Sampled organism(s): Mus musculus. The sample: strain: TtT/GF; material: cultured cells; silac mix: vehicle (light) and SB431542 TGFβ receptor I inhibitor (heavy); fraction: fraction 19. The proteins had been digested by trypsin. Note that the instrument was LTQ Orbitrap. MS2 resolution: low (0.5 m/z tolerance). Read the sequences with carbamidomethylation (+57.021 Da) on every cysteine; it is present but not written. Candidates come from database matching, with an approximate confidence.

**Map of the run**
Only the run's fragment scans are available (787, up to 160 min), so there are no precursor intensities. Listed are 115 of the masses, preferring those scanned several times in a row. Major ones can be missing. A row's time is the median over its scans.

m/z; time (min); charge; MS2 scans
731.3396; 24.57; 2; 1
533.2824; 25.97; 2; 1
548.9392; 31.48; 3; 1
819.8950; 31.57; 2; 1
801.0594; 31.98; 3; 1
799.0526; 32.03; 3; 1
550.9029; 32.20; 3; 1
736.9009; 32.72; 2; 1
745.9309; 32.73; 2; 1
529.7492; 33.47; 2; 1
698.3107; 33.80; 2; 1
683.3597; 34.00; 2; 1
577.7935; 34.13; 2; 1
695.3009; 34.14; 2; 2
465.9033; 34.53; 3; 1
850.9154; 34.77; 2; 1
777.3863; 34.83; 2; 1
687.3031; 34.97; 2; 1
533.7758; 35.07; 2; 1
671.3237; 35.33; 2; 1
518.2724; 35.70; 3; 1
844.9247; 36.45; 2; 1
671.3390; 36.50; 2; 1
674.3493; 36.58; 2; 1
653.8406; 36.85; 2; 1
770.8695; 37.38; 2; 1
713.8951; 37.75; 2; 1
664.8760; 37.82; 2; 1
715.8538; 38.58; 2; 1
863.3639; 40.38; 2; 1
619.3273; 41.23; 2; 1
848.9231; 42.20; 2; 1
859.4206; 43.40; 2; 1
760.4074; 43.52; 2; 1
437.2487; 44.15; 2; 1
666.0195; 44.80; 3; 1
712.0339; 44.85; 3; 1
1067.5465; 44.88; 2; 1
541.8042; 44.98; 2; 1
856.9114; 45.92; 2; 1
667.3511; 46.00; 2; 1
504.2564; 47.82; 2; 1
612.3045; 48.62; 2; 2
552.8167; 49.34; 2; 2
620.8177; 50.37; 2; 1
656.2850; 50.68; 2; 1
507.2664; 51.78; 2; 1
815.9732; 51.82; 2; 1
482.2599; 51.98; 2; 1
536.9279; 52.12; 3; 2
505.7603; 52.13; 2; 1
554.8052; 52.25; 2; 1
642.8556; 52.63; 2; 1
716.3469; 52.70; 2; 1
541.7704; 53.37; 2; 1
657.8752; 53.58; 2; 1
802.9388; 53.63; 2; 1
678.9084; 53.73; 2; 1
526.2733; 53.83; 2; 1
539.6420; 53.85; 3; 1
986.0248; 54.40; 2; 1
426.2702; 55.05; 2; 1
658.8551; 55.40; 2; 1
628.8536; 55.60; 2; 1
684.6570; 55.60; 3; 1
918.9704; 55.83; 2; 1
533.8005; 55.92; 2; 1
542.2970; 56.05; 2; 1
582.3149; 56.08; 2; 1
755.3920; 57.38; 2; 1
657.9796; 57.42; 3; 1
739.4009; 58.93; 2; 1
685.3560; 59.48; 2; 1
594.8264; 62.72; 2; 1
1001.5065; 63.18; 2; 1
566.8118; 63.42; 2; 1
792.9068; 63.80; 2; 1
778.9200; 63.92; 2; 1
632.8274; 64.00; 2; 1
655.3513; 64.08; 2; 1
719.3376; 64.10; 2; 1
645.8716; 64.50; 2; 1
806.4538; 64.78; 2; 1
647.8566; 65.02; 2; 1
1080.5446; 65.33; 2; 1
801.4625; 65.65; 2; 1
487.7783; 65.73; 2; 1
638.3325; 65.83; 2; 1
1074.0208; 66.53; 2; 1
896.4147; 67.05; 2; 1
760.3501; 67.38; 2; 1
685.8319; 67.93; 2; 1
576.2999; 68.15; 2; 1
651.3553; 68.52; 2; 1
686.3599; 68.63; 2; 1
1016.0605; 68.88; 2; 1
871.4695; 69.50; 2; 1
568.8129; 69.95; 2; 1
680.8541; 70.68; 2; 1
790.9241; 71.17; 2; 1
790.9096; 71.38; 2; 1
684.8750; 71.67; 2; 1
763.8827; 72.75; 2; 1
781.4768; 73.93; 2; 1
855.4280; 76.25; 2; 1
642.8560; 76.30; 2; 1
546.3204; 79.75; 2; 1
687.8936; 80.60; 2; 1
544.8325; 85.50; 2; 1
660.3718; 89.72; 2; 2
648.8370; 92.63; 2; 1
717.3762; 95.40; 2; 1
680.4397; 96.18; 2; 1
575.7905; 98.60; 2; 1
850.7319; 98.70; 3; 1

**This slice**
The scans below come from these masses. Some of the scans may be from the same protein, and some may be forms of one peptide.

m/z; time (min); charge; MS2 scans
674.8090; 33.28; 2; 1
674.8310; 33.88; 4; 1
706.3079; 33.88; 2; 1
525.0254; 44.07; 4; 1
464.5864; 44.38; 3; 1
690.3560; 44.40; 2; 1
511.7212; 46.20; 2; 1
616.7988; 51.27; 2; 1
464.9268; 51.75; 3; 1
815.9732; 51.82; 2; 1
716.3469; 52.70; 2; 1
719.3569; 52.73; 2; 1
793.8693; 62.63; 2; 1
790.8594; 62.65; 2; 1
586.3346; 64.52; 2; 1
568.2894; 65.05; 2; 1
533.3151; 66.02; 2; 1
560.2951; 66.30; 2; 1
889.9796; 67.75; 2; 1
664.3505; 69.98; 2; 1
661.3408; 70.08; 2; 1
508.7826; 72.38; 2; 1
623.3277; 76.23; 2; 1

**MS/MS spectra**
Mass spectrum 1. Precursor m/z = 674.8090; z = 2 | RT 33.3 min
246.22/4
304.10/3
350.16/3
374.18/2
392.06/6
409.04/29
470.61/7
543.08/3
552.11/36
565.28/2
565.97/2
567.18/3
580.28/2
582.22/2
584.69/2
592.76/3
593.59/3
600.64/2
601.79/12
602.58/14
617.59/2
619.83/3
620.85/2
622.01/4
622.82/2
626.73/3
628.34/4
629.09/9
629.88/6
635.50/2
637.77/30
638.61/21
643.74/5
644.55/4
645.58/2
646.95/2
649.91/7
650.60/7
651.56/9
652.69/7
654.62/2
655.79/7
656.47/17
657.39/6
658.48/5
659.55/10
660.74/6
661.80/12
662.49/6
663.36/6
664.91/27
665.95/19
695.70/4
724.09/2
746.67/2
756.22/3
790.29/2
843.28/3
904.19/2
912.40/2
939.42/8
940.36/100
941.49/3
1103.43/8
Leading candidate: NMYPSSSHYTR(+6) (prob. 0.99)
From: Protein SGT1 homolog (Sugt1, Q9CX34)
Matched peaks: 940.36 y8 | 552.11 y9 2+ | 409.04 b3 | 1103.43 y9 | 470.61 y8 2+ | 392.06 b3-NH3 | 941.49 y8 M+1 | 756.22 y6 | 843.28 y7 | 582.22 y4

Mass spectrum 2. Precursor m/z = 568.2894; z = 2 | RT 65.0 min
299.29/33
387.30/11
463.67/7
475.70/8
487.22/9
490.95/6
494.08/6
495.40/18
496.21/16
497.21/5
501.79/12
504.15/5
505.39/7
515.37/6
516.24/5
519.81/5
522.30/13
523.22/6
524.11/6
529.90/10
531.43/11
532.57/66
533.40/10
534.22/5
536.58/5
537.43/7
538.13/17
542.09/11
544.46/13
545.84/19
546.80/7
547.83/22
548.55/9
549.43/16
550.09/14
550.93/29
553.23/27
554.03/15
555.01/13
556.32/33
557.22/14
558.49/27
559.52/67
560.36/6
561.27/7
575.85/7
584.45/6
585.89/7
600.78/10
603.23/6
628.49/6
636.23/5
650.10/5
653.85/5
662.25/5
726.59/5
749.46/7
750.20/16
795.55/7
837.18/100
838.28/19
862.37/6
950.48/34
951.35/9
Leading candidate: NAISFQMYR(+6) (prob. 0.99)
From: Enoyl-CoA delta isomerase 2 (Eci2, Q9WUR2)
Matched peaks: 837.18 y6 | 559.52 p-H2O 2+ | 950.48 y7 | 299.29 b3 | 838.28 y6 M+1 | 750.20 y5 | 951.35 y7 M+1 | 475.70 y7 2+ | 603.23 y4

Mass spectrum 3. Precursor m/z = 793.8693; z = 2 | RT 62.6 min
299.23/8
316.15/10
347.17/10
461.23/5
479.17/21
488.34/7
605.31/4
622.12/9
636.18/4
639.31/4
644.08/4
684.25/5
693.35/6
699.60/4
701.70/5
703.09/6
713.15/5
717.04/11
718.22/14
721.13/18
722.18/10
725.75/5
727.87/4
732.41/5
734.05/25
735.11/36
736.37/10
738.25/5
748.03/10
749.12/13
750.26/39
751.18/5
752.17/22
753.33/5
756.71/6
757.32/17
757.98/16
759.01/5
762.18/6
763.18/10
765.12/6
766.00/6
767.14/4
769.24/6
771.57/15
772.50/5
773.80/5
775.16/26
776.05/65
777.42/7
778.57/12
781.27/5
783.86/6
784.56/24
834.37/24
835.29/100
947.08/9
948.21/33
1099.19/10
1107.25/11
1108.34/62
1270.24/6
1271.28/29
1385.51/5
Leading candidate: NSNYCLPSYTAYK(+6) (prob. 0.99)
From: Ubiquitin carboxyl-terminal hydrolase 15 (Usp15, Q8R5H1)
Matched peaks: 835.29 y7 | 1108.34 y9 | 735.11 b6-NH3 | 948.21 y8 | 1271.28 b11 or y10 | 734.05 b6-H2O | 784.56 p-H2O 2+ | 752.17 b6 | 479.17 b4 | 721.13 y6-NH3 | 722.18 y6-NH3 M+1 | 1099.19 b9 | 316.15 y2 | 622.12 b5-NH3 | 488.34 y4 | 693.35 y11 2+ | 738.25 y6 | 1385.51 y11 | 753.33 b6 M+1 | 636.18 y10 2+

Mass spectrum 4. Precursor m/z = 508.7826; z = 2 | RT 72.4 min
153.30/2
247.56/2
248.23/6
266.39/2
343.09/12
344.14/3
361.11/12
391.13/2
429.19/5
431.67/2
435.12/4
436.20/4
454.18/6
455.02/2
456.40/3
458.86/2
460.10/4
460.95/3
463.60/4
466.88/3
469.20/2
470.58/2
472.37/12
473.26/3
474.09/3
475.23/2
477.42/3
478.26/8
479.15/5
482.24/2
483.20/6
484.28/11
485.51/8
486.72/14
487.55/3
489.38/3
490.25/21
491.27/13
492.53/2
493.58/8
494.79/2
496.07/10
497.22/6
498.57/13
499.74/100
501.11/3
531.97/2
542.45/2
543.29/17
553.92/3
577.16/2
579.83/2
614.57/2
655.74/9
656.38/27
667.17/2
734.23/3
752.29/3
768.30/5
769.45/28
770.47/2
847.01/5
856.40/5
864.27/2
Leading candidate: CSILNYLK(+6) (prob. 0.99)
From: Glutamate--cysteine ligase catalytic subunit (Gclc, P97494)
Matched peaks: 499.74 p-H2O 2+ | 769.45 y6 | 656.38 y5 | 543.29 y4 | 361.11 b3 | 343.09 b3-H2O | 856.40 y7 | 429.19 y3 | 734.23 b6-NH3 | 770.47 y6 M+1

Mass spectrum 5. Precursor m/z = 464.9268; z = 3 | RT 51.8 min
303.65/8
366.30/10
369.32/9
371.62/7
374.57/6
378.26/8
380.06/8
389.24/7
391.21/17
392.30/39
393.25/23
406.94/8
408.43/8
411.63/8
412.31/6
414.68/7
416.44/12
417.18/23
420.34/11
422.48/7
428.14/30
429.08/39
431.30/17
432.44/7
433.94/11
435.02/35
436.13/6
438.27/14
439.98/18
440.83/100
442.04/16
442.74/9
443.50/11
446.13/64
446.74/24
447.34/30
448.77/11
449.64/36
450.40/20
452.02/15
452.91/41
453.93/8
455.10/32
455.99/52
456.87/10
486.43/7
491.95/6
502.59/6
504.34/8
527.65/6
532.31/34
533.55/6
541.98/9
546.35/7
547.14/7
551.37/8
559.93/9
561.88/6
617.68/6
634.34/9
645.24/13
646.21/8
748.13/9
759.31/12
Leading candidate: TGK(+6)PMINLYTDK(+6) (prob. 0.50)
From: TAF15 RNA polymerase II, TATA box binding protein (TBP)-associated factor (Taf15, Q8BQ46), if the peptide is right
Matched peaks: 532.31 y4 | 431.30 b8 2+ or y11 3+ | 645.24 y5 | 759.31 y6 | 369.32 y3 | 634.34 b6 | 380.06 y6 2+ | 617.68 y10 2+

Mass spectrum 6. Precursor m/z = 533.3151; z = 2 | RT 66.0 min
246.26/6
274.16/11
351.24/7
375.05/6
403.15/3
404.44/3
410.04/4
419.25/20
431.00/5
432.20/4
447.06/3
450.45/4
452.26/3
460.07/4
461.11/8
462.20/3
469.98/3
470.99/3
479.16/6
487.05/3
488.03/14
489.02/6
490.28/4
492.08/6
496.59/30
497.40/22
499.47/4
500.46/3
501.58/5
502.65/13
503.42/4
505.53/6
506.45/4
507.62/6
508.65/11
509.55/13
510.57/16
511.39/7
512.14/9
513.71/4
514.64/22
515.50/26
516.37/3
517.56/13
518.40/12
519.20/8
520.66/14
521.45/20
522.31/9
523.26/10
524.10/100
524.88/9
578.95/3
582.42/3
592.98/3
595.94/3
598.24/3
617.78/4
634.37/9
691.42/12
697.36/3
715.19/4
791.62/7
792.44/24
Leading candidate: CLTGLAVGLR(+6) (prob. 0.99)
From: Cytoskeleton-associated protein 5 (Ckap5, A2AGT5)
Matched peaks: 524.10 p-H2O 2+ | 792.44 y8 | 521.45 y5 | 691.42 y7 | 274.16 b2 | 634.37 y6 | 522.31 y5 M+1 | 351.24 y3 | 375.05 b3 | 697.36 b7-H2O | 598.24 b6-H2O

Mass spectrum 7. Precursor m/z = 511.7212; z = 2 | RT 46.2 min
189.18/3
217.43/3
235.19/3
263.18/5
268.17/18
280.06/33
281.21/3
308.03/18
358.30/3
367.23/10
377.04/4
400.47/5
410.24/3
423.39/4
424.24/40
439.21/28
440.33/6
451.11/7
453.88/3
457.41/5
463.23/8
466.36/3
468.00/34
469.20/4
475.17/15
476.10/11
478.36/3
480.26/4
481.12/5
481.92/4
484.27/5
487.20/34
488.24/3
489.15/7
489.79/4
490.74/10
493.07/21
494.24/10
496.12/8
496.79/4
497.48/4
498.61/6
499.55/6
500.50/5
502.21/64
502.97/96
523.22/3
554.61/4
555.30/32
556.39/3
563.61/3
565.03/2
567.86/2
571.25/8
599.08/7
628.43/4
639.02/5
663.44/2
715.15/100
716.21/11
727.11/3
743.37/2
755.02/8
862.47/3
Leading candidate: CFCMGVSR(+6) (prob. 0.99)
From: Basement membrane-specific heparan sulfate proteoglycan core protein (Hspg2, Q05793)
Matched peaks: 715.15 y6 | 502.97 p-H2O 2+ | 424.24 y4 | 468.00 b3 | 280.06 a2 | 555.30 y5 | 268.17 y2 | 308.03 b2 | 716.21 y6 M+1 | 367.23 y3 | 755.02 b6 | 599.08 b4 | 469.20 b3 M+1 | 556.39 y5 M+1 | 862.47 y7

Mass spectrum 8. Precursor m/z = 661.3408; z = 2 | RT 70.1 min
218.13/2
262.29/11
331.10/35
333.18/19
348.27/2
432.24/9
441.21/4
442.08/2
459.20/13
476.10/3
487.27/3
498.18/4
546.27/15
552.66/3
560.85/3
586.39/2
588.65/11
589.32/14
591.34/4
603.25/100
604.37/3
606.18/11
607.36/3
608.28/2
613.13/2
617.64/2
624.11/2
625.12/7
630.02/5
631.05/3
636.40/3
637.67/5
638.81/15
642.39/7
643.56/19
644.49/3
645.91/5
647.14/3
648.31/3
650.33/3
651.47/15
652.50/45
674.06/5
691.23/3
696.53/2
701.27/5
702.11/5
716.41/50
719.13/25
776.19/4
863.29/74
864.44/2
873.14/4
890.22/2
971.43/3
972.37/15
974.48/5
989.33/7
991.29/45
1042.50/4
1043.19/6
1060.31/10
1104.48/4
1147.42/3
Leading candidate: CGLQFLGNVASR (prob. 0.99)
From: Ataxin-10 (Atxn10, P28658)
Matched peaks: 603.25 y6 | 863.29 y8 | 716.41 y7 | 652.50 p-H2O 2+ | 991.29 y9 | 331.10 b3 | 719.13 b6 | 333.18 y3 | 546.27 y5 | 972.37 b9-NH3 | 589.32 b5-NH3 | 459.20 b4 | 606.18 b5 | 262.29 y2 | 1060.31 b10 | 432.24 y4 | 989.33 b9 | 701.27 b6-H2O | 974.48 y9-NH3 | 1042.50 b10-H2O | 776.19 b7 | 1104.48 y10 | 441.21 b4-H2O | 1147.42 b11 | 607.36 b5 M+1 | 971.43 b9-H2O | 604.37 y6 M+1 | 218.13 b2 | 864.44 y8 M+1 | 890.22 b8

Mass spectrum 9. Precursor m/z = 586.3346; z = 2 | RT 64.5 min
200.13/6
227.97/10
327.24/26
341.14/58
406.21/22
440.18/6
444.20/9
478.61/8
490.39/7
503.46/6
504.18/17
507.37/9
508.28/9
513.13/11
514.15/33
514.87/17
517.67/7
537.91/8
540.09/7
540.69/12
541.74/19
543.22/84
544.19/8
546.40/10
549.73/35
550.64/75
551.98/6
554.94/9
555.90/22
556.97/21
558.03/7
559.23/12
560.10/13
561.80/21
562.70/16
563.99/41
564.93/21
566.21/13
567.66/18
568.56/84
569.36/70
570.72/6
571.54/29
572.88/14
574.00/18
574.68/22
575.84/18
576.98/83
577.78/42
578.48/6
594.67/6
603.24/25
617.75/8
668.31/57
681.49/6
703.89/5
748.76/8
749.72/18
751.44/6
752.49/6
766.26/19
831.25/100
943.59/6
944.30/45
Leading candidate: NLLYVYPQR(+6) (prob. 0.99)
From: Dedicator of cytokinesis protein 8 (Dock8, Q8C147)
Matched peaks: 831.25 y6 | 576.98 p-H2O 2+ | 341.14 b3 | 668.31 y5 | 944.30 y7 | 603.24 b5 | 406.21 y3 | 766.26 b6 | 504.18 b4 | 227.97 b2 | 200.13 a2

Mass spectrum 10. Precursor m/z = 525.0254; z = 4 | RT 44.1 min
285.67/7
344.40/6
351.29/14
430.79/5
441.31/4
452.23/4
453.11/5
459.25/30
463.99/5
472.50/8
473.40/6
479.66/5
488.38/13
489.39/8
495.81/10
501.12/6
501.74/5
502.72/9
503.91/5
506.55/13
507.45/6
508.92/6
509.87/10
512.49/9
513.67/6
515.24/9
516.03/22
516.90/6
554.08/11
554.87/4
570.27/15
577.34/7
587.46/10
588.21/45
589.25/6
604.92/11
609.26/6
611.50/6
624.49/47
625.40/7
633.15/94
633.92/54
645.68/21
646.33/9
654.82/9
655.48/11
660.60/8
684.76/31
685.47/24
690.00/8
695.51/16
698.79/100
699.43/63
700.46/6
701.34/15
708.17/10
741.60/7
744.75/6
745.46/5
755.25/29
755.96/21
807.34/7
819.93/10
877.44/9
Leading candidate: R(+6)GQTCVVHYTGMLEDGK(+6)K(+6) (prob. 0.99)
From: Peptidyl-prolyl cis-trans isomerase FKBP1A (Fkbp1a, P26883)
Matched peaks: 698.79 b12 2+ | 633.15 b11 2+ | 624.49 b11-H2O 2+ | 588.21 y5 | 459.25 y4 | 755.25 b13 2+ | 645.68 y11 2+ or y17 3+ | 695.51 y12 2+ | 701.34 y6 | 570.27 y5-H2O | 351.29 y6 2+ | 554.08 b9 2+ | 604.92 b10 2+ | 708.17 b6 | 819.93 b14 2+ | 495.81 y9 2+ | 877.44 b15 2+ | 807.34 b7 | 577.34 y10 2+ | 609.26 b5 | 589.25 y5 M+1 | 744.75 y13 2+

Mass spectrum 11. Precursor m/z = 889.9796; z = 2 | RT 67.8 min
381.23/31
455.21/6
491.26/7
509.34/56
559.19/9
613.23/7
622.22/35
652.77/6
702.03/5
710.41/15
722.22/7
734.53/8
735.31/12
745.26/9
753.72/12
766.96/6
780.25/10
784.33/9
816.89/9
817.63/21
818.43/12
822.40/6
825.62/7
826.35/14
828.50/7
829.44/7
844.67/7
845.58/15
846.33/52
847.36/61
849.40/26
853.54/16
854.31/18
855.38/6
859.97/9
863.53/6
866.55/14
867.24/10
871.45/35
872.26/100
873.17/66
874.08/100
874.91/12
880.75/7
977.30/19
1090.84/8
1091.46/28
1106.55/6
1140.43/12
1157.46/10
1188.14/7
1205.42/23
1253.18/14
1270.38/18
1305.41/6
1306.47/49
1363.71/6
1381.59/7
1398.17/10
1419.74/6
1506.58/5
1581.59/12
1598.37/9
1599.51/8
Leading candidate: SNASLTNNQNLIQSLR(+6) (prob. 0.99)
From: Nucleoprotein TPR (Tpr, F6ZDS4)
Matched peaks: 509.34 y4 | 846.33 y15 2+ | 1306.47 y11 | 622.22 y5 | 381.23 y3 | 1091.46 y9 | 849.40 y7 | 1205.42 y10 | 977.30 y8 | 1270.38 b12 | 710.41 y12 2+ | 753.72 y13 2+ | 1581.59 b15-NH3 | 1140.43 b11-NH3 | 735.31 y6 | 1157.46 b11 | 784.33 b8-H2O | 880.75 p-H2O 2+ | 1381.59 b13-NH3 | 491.26 y4-H2O | 1419.74 y12 | 455.21 b5-H2O | 1506.58 y13

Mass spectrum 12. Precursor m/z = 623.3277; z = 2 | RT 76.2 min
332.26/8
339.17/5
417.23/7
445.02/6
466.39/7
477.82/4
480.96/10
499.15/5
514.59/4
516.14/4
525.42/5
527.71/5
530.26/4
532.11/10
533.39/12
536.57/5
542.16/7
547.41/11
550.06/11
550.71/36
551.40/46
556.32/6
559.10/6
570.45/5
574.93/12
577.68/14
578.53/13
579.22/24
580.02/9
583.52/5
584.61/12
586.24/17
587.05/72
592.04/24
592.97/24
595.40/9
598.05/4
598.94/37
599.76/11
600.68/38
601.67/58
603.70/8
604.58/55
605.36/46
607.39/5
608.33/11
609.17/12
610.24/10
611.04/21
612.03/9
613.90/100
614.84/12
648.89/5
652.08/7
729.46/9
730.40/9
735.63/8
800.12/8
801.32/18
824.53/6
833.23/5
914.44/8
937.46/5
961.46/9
Leading candidate: CGNIASIMVFK(+6) (prob. 0.50)
From: Serine/threonine-protein phosphatase 6 catalytic subunit (Ppp6c, Q9CQR6), if the peptide is right
Matched peaks: 613.90 p-H2O 2+ | 801.32 y7 | 586.24 b6-NH3 | 730.40 y6 | 332.26 b3 | 914.44 y8 | 417.23 a4 | 499.15 b5-NH3 | 530.26 y4 | 516.14 b5

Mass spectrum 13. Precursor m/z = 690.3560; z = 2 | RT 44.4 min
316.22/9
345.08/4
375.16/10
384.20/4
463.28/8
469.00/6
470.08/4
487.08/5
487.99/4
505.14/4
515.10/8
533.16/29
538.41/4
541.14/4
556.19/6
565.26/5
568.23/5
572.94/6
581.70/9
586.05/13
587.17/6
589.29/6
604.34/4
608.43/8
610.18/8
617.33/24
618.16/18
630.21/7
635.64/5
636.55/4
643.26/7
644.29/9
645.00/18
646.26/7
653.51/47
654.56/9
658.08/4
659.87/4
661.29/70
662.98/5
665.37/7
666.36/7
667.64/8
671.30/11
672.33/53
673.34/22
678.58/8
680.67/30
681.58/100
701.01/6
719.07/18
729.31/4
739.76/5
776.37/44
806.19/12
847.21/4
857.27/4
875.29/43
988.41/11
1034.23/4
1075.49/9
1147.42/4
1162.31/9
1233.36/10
Leading candidate: CGSSLVDKPFAAK (prob. 0.99)
From: Four and a half LIM domains protein 2 (Fhl2, O70433)
Matched peaks: 681.58 p-H2O 2+ | 661.29 y6 | 776.37 y7 | 875.29 y8 | 533.16 y5 | 617.33 b12 2+ | 719.07 b7 | 586.05 b6-H2O | 988.41 y9 | 1233.36 b12 | 1075.49 y10 | 1162.31 b11 or y11 | 581.70 y11 2+ or b11 2+ | 644.29 y6-NH3 | 610.18 y12 2+ | 515.10 y5-H2O | 643.26 y6-H2O | 587.17 b6-H2O M+1 | 701.01 b7-H2O | 487.08 b5-H2O | 505.14 b5 | 857.27 y8-H2O | 847.21 b8

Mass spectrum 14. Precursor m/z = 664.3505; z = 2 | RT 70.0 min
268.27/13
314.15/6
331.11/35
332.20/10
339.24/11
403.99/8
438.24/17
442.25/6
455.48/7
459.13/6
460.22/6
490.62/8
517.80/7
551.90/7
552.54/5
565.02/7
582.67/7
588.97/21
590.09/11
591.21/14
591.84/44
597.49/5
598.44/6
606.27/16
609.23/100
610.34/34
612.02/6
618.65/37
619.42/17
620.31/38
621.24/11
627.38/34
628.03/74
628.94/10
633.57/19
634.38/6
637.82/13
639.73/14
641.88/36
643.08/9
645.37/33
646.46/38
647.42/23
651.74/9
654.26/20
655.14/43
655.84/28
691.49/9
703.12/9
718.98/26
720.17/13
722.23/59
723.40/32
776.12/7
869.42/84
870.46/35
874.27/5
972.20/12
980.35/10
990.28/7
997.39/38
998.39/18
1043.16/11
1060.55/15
Relative to scan 8, the neutral mass is about 6.02 Da heavier. Shared peaks include that scan's b3, b4, b5, b7 and b10. Shifted by that mass: that scan's y2 to 268.27, y3 to 339.24, y4 to 438.24, y6 to 609.23, y7 to 722.23.
Leading candidate: CGLQFLGNVASR(+6) (prob. 0.99)
From: Ataxin-10 (Atxn10, P28658)
Matched peaks: 609.23 y6 | 869.42 y8 | 722.23 y7 | 655.14 p-H2O 2+ | 997.39 y9 | 331.11 b3 | 870.46 y8 M+1 | 610.34 y6 M+1 | 723.40 y7 M+1 | 588.97 b5-NH3 | 998.39 y9 M+1 | 438.24 y4 | 606.27 b5 | 1060.55 b10 | 591.21 y6-H2O | 268.27 y2 | 972.20 b9-NH3 | 590.09 b5-NH3 M+1 | 339.24 y3 | 980.35 y9-NH3 | 776.12 b7 | 459.13 b4 | 442.25 b4-NH3

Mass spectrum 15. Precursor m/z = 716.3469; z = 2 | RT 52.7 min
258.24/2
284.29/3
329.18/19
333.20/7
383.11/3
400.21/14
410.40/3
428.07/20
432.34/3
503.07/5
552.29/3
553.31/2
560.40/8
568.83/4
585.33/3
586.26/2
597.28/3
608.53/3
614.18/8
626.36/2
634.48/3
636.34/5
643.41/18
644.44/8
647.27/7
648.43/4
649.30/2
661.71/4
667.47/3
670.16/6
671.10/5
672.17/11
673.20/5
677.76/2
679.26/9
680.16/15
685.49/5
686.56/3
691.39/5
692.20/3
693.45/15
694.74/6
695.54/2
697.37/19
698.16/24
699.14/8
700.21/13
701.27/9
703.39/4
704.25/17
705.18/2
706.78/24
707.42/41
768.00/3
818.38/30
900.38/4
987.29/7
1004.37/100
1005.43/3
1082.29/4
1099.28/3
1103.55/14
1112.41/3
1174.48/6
Leading candidate: CPAVWNGSGAVSAR (prob. 0.99)
From: Syntaxin-binding protein 3 (Stxbp3, Q60770)
Matched peaks: 1004.37 y10 | 707.42 p-H2O 2+ | 818.38 y9 | 428.07 b4 | 329.18 b3 | 704.25 y8 | 400.21 a4 | 1103.55 y11 | 700.21 a6 | 614.18 b5 | 560.40 y6 | 333.20 y3 | 647.27 y7 | 1174.48 y12 | 636.34 y13 2+ | 552.29 y11 2+ | 432.34 y4 | 1005.43 y10 M+1 | 258.24 b2 | 705.18 y8 M+1

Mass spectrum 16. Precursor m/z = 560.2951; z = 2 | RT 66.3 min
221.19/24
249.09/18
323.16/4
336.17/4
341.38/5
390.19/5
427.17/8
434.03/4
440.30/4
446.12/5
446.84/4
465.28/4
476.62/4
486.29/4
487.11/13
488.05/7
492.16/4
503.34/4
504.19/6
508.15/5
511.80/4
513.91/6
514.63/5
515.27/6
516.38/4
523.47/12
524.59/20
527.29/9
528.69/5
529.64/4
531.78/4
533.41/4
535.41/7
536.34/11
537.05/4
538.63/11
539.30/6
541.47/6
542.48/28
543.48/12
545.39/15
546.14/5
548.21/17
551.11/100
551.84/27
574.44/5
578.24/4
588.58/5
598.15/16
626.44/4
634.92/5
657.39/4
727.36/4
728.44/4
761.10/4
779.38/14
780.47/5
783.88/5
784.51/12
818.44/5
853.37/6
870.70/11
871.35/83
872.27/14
Leading candidate: TFSWASVTSK(+6) (prob. 0.99)
From: Ras GTPase-activating protein-binding protein 1 (G3bp1, P97855)
Matched peaks: 551.11 p-H2O 2+ | 871.35 y8 | 221.19 a2 | 249.09 b2 | 598.15 y6 | 872.27 y8 M+1 | 779.38 b7 | 784.51 y7 | 527.29 y5 | 504.19 b4-H2O | 853.37 y8-H2O | 341.38 y3 | 780.47 b7 M+1 | 336.17 b3 | 323.16 y3-H2O | 440.30 y4

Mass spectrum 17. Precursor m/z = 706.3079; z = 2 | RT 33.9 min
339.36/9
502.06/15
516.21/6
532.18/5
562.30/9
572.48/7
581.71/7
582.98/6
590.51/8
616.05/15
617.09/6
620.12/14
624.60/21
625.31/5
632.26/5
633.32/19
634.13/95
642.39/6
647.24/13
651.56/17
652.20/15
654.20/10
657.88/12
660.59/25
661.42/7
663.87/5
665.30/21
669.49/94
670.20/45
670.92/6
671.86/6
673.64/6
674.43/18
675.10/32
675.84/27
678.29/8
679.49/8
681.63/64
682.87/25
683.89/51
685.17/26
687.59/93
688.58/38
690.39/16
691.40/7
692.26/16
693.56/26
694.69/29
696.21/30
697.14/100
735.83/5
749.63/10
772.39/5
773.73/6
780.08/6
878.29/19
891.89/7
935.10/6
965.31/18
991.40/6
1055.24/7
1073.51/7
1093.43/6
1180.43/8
Leading candidate: CASQSGM(ox)TAYGTR(+6) (prob. 0.70)
From: Calponin-2 (Cnn2, Q08093), if the peptide is right
Matched peaks: 697.14 p-H2O 2+ | 878.29 y8 | 674.43 y6 | 965.31 y9 | 502.06 y4 | 339.36 y3 | 1180.43 y11 | 1055.24 b10-H2O | 1073.51 b10 | 1093.43 y10 | 516.21 b5-H2O

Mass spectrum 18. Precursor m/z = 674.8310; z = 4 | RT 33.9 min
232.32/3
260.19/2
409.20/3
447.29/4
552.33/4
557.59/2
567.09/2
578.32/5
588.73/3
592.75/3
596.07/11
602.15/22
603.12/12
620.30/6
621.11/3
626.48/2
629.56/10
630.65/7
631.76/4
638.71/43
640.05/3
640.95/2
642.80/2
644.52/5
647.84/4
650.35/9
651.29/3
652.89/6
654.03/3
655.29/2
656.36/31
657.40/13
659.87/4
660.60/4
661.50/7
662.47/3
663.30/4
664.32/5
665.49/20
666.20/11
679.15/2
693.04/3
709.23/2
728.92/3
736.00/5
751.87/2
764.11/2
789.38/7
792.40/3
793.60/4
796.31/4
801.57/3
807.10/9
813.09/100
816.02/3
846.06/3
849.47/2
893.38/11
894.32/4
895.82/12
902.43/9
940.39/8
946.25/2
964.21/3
Leading candidate: CVACEASKPTHKPHEAPSAFTVGSK (prob. 0.99)
From: E3 SUMO-protein ligase RanBP2 (Ranbp2, Q9ERU9)
Matched peaks: 813.09 y23 3+ | 638.71 y6 | 602.15 b16 3+ or b5-H2O | 895.82 y17 2+ | 893.38 y9 or b16-H2O 2+ | 902.43 b16 2+ | 620.30 b5 | 621.11 b5 M+1 | 260.19 b2

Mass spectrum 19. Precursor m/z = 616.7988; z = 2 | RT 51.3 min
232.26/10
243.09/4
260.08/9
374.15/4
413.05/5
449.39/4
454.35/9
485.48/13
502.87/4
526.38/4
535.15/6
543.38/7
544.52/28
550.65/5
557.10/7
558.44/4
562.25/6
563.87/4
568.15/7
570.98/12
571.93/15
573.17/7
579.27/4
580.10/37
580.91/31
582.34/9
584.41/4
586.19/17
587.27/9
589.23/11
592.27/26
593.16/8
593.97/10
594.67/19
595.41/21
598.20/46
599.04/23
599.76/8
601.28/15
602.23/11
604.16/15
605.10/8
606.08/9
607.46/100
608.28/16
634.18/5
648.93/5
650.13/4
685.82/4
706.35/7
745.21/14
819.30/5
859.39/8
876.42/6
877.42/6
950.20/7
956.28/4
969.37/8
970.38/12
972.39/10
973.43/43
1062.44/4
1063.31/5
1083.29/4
Leading candidate: CVNNYQGMLK(+6) (prob. 0.99)
From: TIP41-like protein (Tiprl, Q8BH58)
Matched peaks: 607.46 p-H2O 2+ | 973.43 y8 | 745.21 y6 | 232.26 a2 | 260.08 b2 | 582.34 y5 | 454.35 y4 | 859.39 y7 | 950.20 b8-NH3 | 1063.31 b9-NH3 | 634.18 b5-NH3 | 819.30 b7-NH3 | 1062.44 b9-H2O | 374.15 b3

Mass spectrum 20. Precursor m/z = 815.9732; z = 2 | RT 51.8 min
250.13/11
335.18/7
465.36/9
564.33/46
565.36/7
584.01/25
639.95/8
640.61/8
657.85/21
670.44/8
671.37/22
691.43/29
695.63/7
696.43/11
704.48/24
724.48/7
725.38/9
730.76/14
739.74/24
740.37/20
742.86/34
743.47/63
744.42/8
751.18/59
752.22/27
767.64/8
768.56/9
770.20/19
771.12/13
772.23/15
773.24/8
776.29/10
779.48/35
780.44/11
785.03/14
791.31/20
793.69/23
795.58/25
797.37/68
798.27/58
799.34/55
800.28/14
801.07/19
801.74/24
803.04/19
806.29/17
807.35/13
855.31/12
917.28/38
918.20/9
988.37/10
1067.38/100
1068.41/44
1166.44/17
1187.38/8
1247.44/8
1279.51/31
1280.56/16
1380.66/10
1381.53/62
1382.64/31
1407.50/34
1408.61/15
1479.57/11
Leading candidate: SR(+6)PPPINSPDVLQAK(+6) (prob. 0.99)
From: Protein mono-ADP-ribosyltransferase PARP3 (Parp3, Q3ULW8)
Matched peaks: 1067.38 b10 | 1381.53 y13 | 564.33 y5 | 1068.41 b10 M+1 | 1407.50 b13 | 1382.64 y13 M+1 | 1279.51 b12 | 691.43 y13 2+ | 704.48 b13 2+ | 739.74 b14 2+ | 1166.44 b11 | 1280.56 b12 M+1 | 772.23 y14 2+ | 1408.61 b13 M+1 | 855.31 b8 | 250.13 b2 | 776.29 y7 | 465.36 y4 | 1187.38 y11 | 640.61 b12 2+ | 335.18 y3-NH3 | 565.36 y5 M+1

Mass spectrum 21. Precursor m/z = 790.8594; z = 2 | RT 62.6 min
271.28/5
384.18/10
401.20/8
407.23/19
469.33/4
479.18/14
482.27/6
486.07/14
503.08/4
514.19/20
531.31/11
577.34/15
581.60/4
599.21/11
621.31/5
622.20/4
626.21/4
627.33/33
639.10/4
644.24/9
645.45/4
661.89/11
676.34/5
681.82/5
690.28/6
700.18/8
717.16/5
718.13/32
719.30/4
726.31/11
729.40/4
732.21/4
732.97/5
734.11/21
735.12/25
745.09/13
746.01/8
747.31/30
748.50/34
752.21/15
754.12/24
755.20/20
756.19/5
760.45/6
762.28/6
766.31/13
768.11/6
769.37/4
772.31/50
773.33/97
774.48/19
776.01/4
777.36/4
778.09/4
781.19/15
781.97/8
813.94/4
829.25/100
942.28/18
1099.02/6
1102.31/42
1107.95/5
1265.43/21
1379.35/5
Relative to scan 3, the neutral mass is about 6.02 Da lighter. The peaks in common include scan 3's b4 and b6. Shifted by that mass: scan 3's y4 to 482.27, y6 to 732.21, y7 to 829.25, y8 to 942.28, y9 to 1102.31.
Leading candidate: NSNYCLPSYTAYK (prob. 0.99)
From: Ubiquitin carboxyl-terminal hydrolase 15 (Usp15, Q8R5H1)
Matched peaks: 829.25 y7 | 1102.31 y9 | 735.12 b6-NH3 | 1265.43 y10 | 734.11 b6-H2O | 942.28 y8 | 752.21 b6 | 479.18 b4 | 690.28 y11 2+ | 482.27 y4 | 1379.35 y11 | 639.10 b5 | 732.21 y6

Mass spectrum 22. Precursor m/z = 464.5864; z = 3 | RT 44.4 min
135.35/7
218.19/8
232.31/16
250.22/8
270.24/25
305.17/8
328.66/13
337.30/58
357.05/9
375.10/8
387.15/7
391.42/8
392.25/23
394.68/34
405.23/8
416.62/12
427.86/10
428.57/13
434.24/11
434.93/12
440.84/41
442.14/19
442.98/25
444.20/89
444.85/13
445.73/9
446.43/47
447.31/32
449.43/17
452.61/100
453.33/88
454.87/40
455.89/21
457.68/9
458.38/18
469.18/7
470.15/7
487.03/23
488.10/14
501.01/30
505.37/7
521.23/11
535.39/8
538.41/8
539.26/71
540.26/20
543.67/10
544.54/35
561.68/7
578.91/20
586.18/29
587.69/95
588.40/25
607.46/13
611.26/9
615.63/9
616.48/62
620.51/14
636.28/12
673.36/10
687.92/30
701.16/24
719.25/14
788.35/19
Compared with scan 13, this peptide measures about 12.04 Da heavier. Recurring here: that scan's b5 and b7. Moved by the same mass, divided by the ion's charge: that scan's y6 to 673.36, y7 to 788.35, y12 2+ to 616.48.
Leading candidate: CGSSLVDK(+6)PFAAK(+6) (prob. 0.99)
From: Four and a half LIM domains protein 2 (Fhl2, O70433)
Matched peaks: 587.69 y11 2+ | 444.20 y8 2+ | 539.26 y5 | 616.48 y12 2+ | 337.30 y6 2+ | 544.54 y10 2+ | 394.68 y7 2+ | 501.01 y9 2+ | 270.24 y5 2+ | 392.25 b4 or y11 3+ | 540.26 y5 M+1 | 442.14 y4 | 788.35 y7 | 719.25 b7 | 620.51 b12 2+ | 521.23 y5-H2O | 673.36 y6 | 535.39 y10-H2O 2+ | 218.19 b2 | 305.17 b3 | 505.37 b5

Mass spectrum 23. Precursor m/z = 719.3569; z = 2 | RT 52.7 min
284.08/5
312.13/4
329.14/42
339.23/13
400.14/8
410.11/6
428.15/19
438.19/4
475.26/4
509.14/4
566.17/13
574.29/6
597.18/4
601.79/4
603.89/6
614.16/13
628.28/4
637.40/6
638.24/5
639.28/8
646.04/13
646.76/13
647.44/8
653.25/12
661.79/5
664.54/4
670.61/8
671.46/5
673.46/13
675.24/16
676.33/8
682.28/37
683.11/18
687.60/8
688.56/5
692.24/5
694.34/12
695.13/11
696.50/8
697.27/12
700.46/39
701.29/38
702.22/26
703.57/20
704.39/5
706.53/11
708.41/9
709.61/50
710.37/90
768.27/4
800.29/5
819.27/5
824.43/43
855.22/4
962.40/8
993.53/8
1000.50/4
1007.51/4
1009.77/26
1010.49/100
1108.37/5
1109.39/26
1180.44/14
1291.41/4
Against scan 15, the neutral mass is about 6.02 Da heavier. Recurring here: scan 15's b3, b4 and b5. Moved by the same mass: that scan's y3 to 339.23, y4 to 438.19, y6 to 566.17, y7 to 653.25, y9 to 824.43.
Leading candidate: CPAVWNGSGAVSAR(+6) (prob. 0.99)
From: Syntaxin-binding protein 3 (Stxbp3, Q60770)
Matched peaks: 1010.49 y10 | 824.43 y9 | 329.14 b3 | 1109.39 y11 | 428.15 b4 | 1180.44 y12 | 614.16 b5 | 566.17 y6 | 339.23 y3 | 653.25 y7 | 400.14 a4 | 639.28 y13 2+ | 993.53 y10-NH3 | 410.11 b4-H2O | 692.24 y8-H2O | 509.14 y5 | 768.27 b7-NH3 | 438.19 y4 | 1000.50 b10 | 855.22 b8-NH3

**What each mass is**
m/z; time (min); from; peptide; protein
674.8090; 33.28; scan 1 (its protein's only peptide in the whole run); NMYPSSSHYTR(+6); Sugt1 (rests on one peptide)
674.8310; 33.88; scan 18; CVACEASKPTHKPHEAPSAFTVGSK; Ranbp2
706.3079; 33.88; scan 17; CASQSGM(ox)TAYGTR(+6) (uncertain); Cnn2, if the peptide is right
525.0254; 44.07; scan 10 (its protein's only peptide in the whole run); R(+6)GQTCVVHYTGMLEDGK(+6)K(+6); Fkbp1a (rests on one peptide)
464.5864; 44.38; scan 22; CGSSLVDK(+6)PFAAK(+6); Fhl2
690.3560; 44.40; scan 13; CGSSLVDKPFAAK; Fhl2
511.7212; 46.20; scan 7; CFCMGVSR(+6); Hspg2
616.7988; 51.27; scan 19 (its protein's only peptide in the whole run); CVNNYQGMLK(+6); Tiprl (rests on one peptide)
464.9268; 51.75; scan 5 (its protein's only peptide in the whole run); TGK(+6)PMINLYTDK(+6) (only a guess); Taf15, if the peptide is right (rests on one peptide)
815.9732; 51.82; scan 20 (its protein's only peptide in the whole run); SR(+6)PPPINSPDVLQAK(+6); Parp3 (rests on one peptide)
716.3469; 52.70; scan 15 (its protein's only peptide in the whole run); CPAVWNGSGAVSAR; Stxbp3 (rests on one peptide)
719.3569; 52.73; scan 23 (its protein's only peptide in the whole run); CPAVWNGSGAVSAR(+6); Stxbp3 (rests on one peptide)
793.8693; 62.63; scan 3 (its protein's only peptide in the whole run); NSNYCLPSYTAYK(+6); Usp15 (rests on one peptide)
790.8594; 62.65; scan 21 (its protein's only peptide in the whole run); NSNYCLPSYTAYK; Usp15 (rests on one peptide)
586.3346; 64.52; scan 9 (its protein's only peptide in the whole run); NLLYVYPQR(+6); Dock8 (rests on one peptide)
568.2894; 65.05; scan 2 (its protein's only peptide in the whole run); NAISFQMYR(+6); Eci2 (rests on one peptide)
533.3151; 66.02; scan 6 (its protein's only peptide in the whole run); CLTGLAVGLR(+6); Ckap5 (rests on one peptide)
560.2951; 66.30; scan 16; TFSWASVTSK(+6); G3bp1
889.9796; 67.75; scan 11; SNASLTNNQNLIQSLR(+6); Tpr
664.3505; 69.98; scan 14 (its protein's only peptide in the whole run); CGLQFLGNVASR(+6); Atxn10 (rests on one peptide)
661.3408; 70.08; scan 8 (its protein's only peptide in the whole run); CGLQFLGNVASR; Atxn10 (rests on one peptide)
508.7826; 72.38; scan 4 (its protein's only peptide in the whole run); CSILNYLK(+6); Gclc (rests on one peptide)
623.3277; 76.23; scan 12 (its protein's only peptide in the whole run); CGNIASIMVFK(+6) (uncertain); Ppp6c, if the peptide is right (rests on one peptide)